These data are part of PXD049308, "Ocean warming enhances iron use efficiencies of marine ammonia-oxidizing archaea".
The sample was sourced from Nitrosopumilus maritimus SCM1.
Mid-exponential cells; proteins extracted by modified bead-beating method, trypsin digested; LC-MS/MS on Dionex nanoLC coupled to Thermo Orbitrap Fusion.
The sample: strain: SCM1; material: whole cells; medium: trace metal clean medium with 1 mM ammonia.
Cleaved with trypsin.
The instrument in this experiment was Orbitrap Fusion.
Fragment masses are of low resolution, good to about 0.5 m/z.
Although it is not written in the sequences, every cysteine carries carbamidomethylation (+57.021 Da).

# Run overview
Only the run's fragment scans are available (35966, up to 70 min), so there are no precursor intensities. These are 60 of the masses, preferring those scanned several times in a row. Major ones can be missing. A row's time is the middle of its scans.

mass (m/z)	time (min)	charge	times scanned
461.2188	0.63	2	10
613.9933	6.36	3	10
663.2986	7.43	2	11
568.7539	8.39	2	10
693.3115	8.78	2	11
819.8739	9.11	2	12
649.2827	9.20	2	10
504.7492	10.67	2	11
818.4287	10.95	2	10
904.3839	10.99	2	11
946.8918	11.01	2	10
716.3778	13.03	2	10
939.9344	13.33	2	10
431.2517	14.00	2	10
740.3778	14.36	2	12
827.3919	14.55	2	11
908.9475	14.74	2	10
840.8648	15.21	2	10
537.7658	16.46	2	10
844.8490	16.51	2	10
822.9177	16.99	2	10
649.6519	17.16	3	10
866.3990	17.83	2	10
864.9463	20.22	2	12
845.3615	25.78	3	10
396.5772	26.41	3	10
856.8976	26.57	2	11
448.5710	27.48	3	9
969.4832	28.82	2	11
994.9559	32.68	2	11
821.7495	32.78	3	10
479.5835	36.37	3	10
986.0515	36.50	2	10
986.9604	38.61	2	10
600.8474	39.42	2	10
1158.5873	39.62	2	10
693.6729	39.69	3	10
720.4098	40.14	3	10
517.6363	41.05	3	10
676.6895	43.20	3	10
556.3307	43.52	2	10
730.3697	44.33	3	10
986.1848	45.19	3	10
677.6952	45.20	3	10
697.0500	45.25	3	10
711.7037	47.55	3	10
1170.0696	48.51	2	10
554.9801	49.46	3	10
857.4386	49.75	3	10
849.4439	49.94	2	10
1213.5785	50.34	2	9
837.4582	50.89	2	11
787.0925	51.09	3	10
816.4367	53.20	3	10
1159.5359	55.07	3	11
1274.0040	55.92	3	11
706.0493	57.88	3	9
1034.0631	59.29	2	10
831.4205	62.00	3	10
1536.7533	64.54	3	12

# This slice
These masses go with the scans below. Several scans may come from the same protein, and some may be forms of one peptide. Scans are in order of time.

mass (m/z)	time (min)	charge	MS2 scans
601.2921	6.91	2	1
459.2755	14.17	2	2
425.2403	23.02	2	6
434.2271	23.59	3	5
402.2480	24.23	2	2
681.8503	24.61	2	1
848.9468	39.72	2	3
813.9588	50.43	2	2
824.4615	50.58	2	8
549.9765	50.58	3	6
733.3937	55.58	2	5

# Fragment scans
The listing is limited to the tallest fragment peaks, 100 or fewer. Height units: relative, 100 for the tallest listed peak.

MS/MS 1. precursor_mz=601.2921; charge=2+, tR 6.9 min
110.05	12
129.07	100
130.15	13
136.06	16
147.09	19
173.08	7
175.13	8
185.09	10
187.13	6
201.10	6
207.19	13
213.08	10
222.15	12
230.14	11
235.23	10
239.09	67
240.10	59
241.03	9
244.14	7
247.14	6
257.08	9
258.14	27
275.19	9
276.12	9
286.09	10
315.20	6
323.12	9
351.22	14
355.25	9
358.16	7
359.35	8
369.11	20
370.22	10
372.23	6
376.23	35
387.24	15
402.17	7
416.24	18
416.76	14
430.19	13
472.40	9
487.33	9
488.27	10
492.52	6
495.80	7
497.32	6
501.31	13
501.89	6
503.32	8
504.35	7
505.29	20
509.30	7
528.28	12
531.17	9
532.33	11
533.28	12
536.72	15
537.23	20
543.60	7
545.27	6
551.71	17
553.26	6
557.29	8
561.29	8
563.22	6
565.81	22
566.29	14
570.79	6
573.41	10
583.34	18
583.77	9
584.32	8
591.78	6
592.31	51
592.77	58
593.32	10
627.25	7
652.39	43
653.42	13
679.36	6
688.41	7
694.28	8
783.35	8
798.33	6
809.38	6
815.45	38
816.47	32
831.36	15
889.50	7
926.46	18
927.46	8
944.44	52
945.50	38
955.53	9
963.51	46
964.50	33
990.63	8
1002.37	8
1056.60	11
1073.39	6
Top hit: EKEYFETQK
Confidence: 99%
Annotated peaks: y1 147.09, y2 275.19, y3 376.23, y4 505.29, y5 652.39, y6 815.45, y7 944.44, b2 258.14, b3 387.24, y1-H2O 129.07, y2-H2O 257.08, y3-H2O 358.16, y4-NH3 488.27, y7-H2O 926.46, b3-H2O 369.11, b4-H2O 532.33, b4-NH3 533.28, b5-H2O 679.36, b6-NH3 809.38, a2 230.14, precursor-H2O^2+ 592.77, imm(Y) 136.06, y5 13C 653.42, y7 13C 945.50

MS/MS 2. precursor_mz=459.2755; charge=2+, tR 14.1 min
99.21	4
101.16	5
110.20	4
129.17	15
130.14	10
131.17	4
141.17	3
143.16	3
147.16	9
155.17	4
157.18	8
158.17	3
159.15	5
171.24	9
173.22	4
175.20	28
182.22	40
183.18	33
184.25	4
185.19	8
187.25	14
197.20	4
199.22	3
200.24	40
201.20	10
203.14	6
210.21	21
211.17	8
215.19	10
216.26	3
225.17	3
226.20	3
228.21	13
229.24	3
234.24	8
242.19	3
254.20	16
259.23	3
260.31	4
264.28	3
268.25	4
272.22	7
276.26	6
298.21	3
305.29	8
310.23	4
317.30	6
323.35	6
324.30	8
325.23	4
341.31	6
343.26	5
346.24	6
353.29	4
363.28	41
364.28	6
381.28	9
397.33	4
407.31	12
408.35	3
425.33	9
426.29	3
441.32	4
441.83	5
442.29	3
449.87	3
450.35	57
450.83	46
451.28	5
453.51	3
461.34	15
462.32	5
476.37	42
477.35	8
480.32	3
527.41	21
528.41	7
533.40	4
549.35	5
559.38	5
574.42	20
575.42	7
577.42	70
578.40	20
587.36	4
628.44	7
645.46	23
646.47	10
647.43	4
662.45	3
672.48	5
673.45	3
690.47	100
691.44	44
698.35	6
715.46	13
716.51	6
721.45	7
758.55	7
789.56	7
Top hit: QVLTLSTR
Confidence: 99%
Annotated peaks: y1 175.20, y2 276.26, y3 363.28, y4 476.37, y5 577.42, y6 690.47, y7 789.56, b2 228.21, b3 341.31, y1-H2O 157.18, y2-NH3 259.23, y5-H2O 559.38, y6-H2O 672.48, b2-H2O 210.21, b3-H2O 323.35, b3-NH3 324.30, b4-NH3 425.33, a1 101.16, a2 200.24, a5 527.41, a7 715.46, precursor-H2O^2+ 450.35, y3 13C 364.28, b4-NH3 13C 426.29, y4 13C 477.35, y5 13C 578.40, y6 13C 691.44

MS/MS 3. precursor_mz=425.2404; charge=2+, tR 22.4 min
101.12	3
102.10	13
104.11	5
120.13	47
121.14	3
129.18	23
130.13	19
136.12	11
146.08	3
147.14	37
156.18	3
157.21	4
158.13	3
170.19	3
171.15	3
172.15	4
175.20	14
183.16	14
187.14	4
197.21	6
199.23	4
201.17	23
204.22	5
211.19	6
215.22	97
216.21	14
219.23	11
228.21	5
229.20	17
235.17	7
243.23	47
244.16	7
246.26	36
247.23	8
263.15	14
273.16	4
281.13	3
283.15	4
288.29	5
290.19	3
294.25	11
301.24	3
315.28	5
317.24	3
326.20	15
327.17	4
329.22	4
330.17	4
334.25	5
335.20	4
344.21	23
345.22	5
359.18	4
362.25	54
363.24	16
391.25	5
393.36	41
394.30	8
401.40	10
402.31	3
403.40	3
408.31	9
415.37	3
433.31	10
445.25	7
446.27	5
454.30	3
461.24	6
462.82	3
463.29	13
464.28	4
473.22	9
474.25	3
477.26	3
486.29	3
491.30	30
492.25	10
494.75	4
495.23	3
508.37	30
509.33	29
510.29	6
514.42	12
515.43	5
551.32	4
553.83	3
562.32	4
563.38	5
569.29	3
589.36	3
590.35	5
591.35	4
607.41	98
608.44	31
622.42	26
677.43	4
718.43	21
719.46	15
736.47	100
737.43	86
Top hit: IEVDFVK
Confidence: 99%
Annotated peaks: y1 147.14, y2 246.26, y3 393.36, y4 508.37, y5 607.41, y6 736.47, b2 243.23, y1-H2O 129.18, y2-H2O 228.21, y2-NH3 229.20, y5-H2O 589.36, y5-NH3 590.35, y6-H2O 718.43, a2 215.22, imm(F) 120.13, y3 13C 394.30, y5 13C 608.44

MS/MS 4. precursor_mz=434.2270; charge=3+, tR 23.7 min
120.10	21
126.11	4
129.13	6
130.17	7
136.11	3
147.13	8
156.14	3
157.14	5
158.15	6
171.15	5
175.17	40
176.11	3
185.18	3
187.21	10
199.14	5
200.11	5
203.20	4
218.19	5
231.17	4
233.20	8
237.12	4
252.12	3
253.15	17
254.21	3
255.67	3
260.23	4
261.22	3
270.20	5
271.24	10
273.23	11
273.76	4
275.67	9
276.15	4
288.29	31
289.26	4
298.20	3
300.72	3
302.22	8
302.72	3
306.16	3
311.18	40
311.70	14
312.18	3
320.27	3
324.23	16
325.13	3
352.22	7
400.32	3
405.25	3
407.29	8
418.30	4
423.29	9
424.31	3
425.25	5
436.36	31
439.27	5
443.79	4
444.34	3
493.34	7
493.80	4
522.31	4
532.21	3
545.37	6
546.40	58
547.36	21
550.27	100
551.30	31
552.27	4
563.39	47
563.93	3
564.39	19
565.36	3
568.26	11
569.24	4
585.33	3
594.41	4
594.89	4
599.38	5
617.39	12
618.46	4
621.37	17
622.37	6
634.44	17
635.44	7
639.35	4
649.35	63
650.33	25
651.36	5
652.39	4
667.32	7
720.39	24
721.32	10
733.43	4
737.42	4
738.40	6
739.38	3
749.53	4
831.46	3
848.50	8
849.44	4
Top hit: ESVHDVAQFIR
Confidence: 99%
Annotated peaks: y1 175.17, y2 288.29, y4 563.39, y5 634.44, y6 733.43, y7 848.50, b5 568.26, b6 667.32, b7 738.40, y2-NH3 271.24, y5-NH3 617.39, b2-H2O 199.14, b3-H2O 298.20, b5-H2O 550.27, b5-H2O^2+ 275.67, b6-H2O 649.35, b7-H2O 720.39, imm(F) 120.10, b5-H2O 13C 551.30, b5 13C 569.24, y5-NH3 13C 618.46, y5 13C 635.44, b6-H2O 13C 650.33, b7-H2O 13C 721.32, b7 13C 739.38

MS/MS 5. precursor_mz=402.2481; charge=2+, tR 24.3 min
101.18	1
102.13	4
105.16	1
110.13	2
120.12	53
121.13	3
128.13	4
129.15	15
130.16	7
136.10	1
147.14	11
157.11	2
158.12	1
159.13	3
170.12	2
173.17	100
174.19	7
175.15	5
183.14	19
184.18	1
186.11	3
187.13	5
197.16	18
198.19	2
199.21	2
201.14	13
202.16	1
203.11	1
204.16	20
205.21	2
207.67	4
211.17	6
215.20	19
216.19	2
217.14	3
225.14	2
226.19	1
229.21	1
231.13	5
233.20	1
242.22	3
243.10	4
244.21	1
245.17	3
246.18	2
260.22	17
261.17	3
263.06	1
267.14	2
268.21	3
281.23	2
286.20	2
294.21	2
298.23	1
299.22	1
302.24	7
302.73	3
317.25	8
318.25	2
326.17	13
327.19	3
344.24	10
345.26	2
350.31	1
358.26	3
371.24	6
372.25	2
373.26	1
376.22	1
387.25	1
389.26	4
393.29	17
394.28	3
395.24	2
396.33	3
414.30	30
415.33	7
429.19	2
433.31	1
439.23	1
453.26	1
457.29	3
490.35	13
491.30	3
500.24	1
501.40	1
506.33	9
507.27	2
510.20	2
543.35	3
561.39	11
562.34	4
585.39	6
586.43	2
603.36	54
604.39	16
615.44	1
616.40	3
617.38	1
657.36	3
Top hit: SILTELK
Confidence: 99%
Annotated peaks: y1 147.14, y2 260.22, y3 389.26, y4 490.35, y5 603.36, b2 201.14, b6 657.36, y1-H2O 129.15, y2-H2O 242.22, y3-H2O 371.24, y5-H2O 585.39, b2-H2O 183.14, a2 173.17, precursor-H2O^2+ 393.29, y4 13C 491.30, y5 13C 604.39

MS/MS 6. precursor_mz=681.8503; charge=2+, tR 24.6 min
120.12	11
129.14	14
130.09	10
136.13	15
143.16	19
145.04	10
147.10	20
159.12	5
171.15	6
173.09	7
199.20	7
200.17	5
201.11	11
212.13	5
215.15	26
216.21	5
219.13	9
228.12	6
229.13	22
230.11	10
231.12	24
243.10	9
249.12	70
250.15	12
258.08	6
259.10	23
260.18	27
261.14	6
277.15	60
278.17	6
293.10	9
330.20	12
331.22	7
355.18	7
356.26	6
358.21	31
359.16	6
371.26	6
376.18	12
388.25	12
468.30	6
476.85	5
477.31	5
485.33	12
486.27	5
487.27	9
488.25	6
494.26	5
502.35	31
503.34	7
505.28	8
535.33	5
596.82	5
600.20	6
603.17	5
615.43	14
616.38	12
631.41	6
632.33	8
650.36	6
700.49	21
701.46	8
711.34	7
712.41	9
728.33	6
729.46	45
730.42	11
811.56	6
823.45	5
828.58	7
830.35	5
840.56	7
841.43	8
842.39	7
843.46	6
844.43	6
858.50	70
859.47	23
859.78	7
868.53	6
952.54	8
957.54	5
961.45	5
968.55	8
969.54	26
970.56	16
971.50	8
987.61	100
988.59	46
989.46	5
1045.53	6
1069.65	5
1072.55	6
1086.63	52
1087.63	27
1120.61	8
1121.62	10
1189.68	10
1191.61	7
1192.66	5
Top hit: EFVEENLNQLK
Confidence: 99%
Annotated peaks: y1 147.10, y2 260.18, y3 388.25, y4 502.35, y5 615.43, y6 729.46, y7 858.50, y8 987.61, y8^2+ 494.26, y9 1086.63, b2 277.15, b3 376.18, b4 505.28, y1-H2O 129.14, y3-NH3 371.26, y6-NH3 712.41, y7-H2O 840.56, y7-NH3 841.43, y8-H2O 969.54, y9-NH3 1069.65, b2-H2O 259.10, b3-H2O 358.21, b4-H2O 487.27, b7-NH3 844.43, b8-H2O 957.54, a2 249.12, a4 477.31, y4-NH3 or y8-H2O^2+ 485.33, imm(F) 120.12, y4 13C 503.34, y6 13C 730.42, y7 13C 859.47, y8 13C 988.59, y9 13C 1087.63

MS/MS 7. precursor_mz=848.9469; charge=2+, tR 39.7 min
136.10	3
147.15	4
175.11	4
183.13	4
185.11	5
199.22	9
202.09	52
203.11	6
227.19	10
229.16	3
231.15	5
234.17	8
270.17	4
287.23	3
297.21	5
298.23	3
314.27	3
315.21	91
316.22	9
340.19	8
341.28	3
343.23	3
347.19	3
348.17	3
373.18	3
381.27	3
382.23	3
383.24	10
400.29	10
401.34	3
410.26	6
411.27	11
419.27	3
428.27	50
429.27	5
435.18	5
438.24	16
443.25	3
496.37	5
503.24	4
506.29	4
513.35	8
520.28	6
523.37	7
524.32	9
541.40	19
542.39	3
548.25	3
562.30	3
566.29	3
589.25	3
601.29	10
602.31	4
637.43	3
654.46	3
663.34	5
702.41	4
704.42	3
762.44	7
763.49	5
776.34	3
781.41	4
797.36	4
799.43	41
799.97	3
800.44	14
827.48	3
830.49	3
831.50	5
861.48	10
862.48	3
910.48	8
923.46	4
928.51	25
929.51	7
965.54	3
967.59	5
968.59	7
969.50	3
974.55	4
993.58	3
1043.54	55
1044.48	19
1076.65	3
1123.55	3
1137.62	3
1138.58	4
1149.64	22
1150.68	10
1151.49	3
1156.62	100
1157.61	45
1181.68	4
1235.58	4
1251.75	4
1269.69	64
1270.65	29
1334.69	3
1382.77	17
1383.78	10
Top hit: SNLLILDEPTYGFSK
Confidence: 99%
Annotated peaks: y1 147.15, y2 234.17, y3 381.27, y4 438.24, y5 601.29, y6 702.41, y7 799.43, y8 928.51, y9 1043.54, y10 1156.62, y11 1269.69, y12 1382.77, b2 202.09, b3 315.21, b4 428.27, b5 541.40, b6 654.46, y7-H2O 781.41, y8-H2O 910.48, y10-H2O 1138.58, y11-H2O 1251.75, b2-NH3 185.11, b3-H2O 297.21, b4-H2O 410.26, b4-NH3 411.27, b5-H2O 523.37, b5-NH3 524.32, b6-NH3 637.43, a3 287.23, a5 513.35, a9 967.59, a4 or y7^2+ 400.29, imm(Y) 136.10, b4 13C 429.27, b5 13C 542.39, y5 13C 602.31, y8 13C 929.51, y9 13C 1044.48, y10 13C 1157.61, y11 13C 1270.65, y12 13C 1383.78

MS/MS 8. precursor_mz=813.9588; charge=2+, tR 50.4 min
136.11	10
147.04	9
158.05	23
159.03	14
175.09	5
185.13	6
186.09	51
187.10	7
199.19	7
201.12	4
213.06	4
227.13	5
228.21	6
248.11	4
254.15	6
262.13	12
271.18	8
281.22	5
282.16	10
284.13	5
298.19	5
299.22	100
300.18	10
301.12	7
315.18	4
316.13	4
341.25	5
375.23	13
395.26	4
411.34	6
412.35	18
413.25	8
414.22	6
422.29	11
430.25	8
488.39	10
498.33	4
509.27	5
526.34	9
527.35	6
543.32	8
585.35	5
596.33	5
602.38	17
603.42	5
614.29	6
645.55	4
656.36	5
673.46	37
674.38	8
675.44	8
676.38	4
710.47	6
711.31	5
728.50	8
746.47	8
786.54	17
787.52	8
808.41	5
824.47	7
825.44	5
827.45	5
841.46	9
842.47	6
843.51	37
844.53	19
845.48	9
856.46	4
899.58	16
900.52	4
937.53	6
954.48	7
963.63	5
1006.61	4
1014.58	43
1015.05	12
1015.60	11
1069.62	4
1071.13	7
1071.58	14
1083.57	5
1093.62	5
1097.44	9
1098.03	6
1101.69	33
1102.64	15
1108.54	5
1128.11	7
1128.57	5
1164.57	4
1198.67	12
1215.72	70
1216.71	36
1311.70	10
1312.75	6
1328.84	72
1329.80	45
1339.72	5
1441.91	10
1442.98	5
Top hit: NAILNSDLIANILDK
Confidence: 99%
Annotated peaks: y1 147.04, y2 262.13, y3 375.23, y4 488.39, y5 602.38, y6 673.46, y7 786.54, y8 899.58, y9 1014.58, y10 1101.69, y11 1215.72, y12 1328.84, y13 1441.91, b2 186.09, b3 299.22, b4 412.35, b5 526.34, b7 728.50, b8 841.46, b9 954.48, y10-H2O 1083.57, y11-NH3 1198.67, y12-NH3 1311.70, b3-H2O 281.22, b3-NH3 282.16, b4-NH3 395.26, b5-NH3 509.27, b6-NH3 596.33, b7-H2O 710.47, b8-NH3 824.47, b9-NH3 937.53, a2 158.05, a3 271.18, a5 498.33, y5 13C 603.42, y6 13C 674.38, y7 13C 787.52, b8 13C 842.47, y8 13C 900.52, y10 13C 1102.64, y11 13C 1216.71, y12-NH3 13C 1312.75, y12 13C 1329.80, y13 13C 1442.98

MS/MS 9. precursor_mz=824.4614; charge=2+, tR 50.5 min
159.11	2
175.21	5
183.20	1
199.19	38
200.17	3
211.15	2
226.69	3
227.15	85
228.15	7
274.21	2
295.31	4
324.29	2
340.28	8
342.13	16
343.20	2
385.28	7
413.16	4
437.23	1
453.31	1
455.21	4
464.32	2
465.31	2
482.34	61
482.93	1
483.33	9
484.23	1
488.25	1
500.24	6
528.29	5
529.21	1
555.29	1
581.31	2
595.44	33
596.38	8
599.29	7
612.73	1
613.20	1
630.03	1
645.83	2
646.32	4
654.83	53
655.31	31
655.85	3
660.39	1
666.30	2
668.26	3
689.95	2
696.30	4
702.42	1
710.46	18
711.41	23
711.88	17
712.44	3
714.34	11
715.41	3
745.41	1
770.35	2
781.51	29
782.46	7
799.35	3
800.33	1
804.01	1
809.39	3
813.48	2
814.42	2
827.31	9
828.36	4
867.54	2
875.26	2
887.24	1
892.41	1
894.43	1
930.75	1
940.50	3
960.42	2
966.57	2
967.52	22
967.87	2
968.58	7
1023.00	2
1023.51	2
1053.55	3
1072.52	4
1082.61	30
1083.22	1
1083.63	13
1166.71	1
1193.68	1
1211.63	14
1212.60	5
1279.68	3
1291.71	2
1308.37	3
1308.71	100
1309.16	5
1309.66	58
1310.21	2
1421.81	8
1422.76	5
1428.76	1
Top hit: LLLPEDWADLPPLR
Confidence: 99%
Annotated peaks: y1 175.21, y3 385.28, y4 482.34, y5 595.44, y6 710.46, y7 781.51, y8 967.52, y9 1082.61, y10 1211.63, y11 1308.71, y11^2+ 654.83, y12 1421.81, y12^2+ 711.41, b2 227.15, b3 340.28, b7 867.54, b9 1053.55, y4-NH3 465.31, a2 199.19, y5 13C 596.38, y7 13C 782.46, y10 13C 1212.60, y12 13C 1422.76

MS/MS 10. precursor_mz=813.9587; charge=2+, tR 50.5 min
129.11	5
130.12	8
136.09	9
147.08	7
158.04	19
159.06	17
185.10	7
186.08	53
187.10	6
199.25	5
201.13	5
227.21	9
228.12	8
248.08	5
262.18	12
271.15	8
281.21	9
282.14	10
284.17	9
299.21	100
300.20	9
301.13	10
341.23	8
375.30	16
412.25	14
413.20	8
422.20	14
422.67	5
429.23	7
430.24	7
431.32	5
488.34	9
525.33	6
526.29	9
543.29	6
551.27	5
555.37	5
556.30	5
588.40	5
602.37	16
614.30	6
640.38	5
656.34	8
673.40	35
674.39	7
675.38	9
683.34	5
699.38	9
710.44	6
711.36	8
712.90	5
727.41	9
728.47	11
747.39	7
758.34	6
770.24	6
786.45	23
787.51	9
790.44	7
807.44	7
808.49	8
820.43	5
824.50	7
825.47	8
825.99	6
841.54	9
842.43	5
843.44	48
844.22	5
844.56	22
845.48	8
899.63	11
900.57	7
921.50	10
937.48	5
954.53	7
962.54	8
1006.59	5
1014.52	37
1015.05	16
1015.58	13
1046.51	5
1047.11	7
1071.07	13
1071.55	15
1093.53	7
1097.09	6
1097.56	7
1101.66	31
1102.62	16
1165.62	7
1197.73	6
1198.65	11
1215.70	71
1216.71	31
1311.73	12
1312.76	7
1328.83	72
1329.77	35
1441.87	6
Same precursor as scan 8 and at about the same time. Shared peaks include scan 8's y6, y7, y8, y9, y10, y11, y12 and y13.
Top hit: NAILNSDLIANILDK
Confidence: 99%
Annotated peaks: y1 147.08, y2 262.18, y3 375.30, y4 488.34, y5 602.37, y6 673.40, y7 786.45, y8 899.63, y9 1014.52, y10 1101.66, y11 1215.70, y12 1328.83, y13 1441.87, b2 186.08, b3 299.21, b4 412.25, b5 526.29, b7 728.47, b8 841.54, b9 954.53, y1-H2O 129.11, y1-NH3 130.12, y11-H2O 1197.73, y11-NH3 1198.65, y12-NH3 1311.73, b3-H2O 281.21, b3-NH3 282.14, b7-H2O 710.44, b7-NH3 711.36, b8-NH3 824.50, b9-NH3 937.48, a2 158.04, a3 271.15, y6 13C 674.39, y7 13C 787.51, b8 13C 842.43, y8 13C 900.57, y10 13C 1102.62, y11 13C 1216.71, y12-NH3 13C 1312.76, y12 13C 1329.77

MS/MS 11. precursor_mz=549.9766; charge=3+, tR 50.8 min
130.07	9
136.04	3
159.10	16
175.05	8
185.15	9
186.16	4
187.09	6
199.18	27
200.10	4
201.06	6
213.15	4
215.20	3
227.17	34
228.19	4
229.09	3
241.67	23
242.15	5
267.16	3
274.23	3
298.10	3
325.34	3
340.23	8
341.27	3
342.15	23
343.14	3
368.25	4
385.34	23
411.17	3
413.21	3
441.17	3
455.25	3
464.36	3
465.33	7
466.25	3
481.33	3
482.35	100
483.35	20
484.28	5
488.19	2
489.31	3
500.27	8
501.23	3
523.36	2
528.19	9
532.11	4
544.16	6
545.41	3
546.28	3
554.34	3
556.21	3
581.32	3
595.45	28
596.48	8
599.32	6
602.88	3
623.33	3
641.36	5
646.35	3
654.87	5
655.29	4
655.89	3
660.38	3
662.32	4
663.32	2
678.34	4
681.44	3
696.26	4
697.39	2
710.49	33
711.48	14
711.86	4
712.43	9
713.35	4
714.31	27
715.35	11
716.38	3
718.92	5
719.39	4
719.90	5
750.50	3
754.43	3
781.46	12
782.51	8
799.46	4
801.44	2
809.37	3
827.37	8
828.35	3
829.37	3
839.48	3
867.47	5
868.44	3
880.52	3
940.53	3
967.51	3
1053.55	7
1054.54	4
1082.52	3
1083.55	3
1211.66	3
Same neutral mass as scan 9, at another charge and at about the same time. Shared peaks include scan 9's y4, y5, y6, y7, y8, y9, y10 and y11^2+.
Top hit: LLLPEDWADLPPLR
Confidence: 99%
Annotated peaks: y1 175.05, y3 385.34, y4 482.35, y4^2+ 241.67, y5 595.45, y6 710.49, y7 781.46, y8 967.51, y9 1082.52, y10 1211.66, y11^2+ 654.87, b2 227.17, b3 340.23, b6 681.44, b7 867.47, b9 1053.55, y3-NH3 368.25, y4-H2O 464.36, y4-NH3 465.33, a2 199.18, imm(W) 159.10, y4-NH3 13C 466.25, y4 13C 483.35, y5 13C 596.48, b7 13C 868.44, b9 13C 1054.54

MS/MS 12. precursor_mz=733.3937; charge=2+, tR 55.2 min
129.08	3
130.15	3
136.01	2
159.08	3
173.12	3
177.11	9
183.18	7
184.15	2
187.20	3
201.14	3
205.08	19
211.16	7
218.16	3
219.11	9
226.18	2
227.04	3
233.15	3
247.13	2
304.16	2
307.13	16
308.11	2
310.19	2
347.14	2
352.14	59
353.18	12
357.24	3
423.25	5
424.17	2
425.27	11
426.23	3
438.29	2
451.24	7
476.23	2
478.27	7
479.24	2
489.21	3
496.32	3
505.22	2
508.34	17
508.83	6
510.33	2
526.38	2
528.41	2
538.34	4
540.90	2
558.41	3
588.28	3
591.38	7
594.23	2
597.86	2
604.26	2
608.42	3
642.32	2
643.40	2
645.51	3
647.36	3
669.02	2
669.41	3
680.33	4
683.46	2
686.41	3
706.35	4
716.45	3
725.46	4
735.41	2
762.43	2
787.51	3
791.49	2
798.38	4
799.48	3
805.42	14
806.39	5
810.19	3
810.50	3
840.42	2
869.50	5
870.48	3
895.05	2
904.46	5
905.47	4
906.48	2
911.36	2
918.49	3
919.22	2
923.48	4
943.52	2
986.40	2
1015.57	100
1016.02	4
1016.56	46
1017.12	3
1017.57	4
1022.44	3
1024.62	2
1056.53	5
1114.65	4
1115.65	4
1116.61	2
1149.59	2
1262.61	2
Top hit: GFFVPIVDIMEAK
Confidence: 99%
Annotated peaks: y2 218.16, y3 347.14, y4 478.27, y5 591.38, y6 706.35, y7 805.42, y8 918.49, y9 1015.57, y9^2+ 508.34, y10 1114.65, b2 205.08, b3 352.14, b4 451.24, y1-H2O 129.08, y2-NH3 201.14, a2 177.11, a4 423.25, b3 13C 353.18, y4 13C 479.24, y7 13C 806.39

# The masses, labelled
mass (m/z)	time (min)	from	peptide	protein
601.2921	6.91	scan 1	EKEYFETQK	SMC domain protein (A9A5V4)
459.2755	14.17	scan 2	QVLTLSTR	NADH dehydrogenase (Ubiquinone) 30 kDa subunit (A9A346)
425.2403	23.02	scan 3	IEVDFVK	NADH dehydrogenase (Ubiquinone) 30 kDa subunit (A9A346)
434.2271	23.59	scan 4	ESVHDVAQFIR	NADH dehydrogenase (Ubiquinone) 30 kDa subunit (A9A346)
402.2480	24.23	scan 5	SILTELK	SMC domain protein (A9A5V4)
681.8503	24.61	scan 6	EFVEENLNQLK	SMC domain protein (A9A5V4)
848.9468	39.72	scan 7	SNLLILDEPTYGFSK	SMC domain protein (A9A5V4)
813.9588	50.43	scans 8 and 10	NAILNSDLIANILDK	SMC domain protein (A9A5V4)
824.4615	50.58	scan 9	LLLPEDWADLPPLR	NADH dehydrogenase (Ubiquinone) 30 kDa subunit (A9A346)
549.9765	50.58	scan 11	LLLPEDWADLPPLR	NADH dehydrogenase (Ubiquinone) 30 kDa subunit (A9A346)
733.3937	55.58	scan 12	GFFVPIVDIMEAK	SMC domain protein (A9A5V4)

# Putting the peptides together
- Scans 1, 5, 6, 7, 8, 10 and 12: 6 peptides of SMC domain protein (Nmar_1213, A9A5V4). These scans cover residues 172-186, 202-210, 234-244, 651-663, 742-756 and 764-770 of its 806 residues.
- Scans 2, 3, 4, 9 and 11: 4 peptides of NADH dehydrogenase (Ubiquinone) 30 kDa subunit (Nmar_0278, A9A346). These scans cover residues 56-62, 73-83, 122-129 and 179-192 of its 200 residues.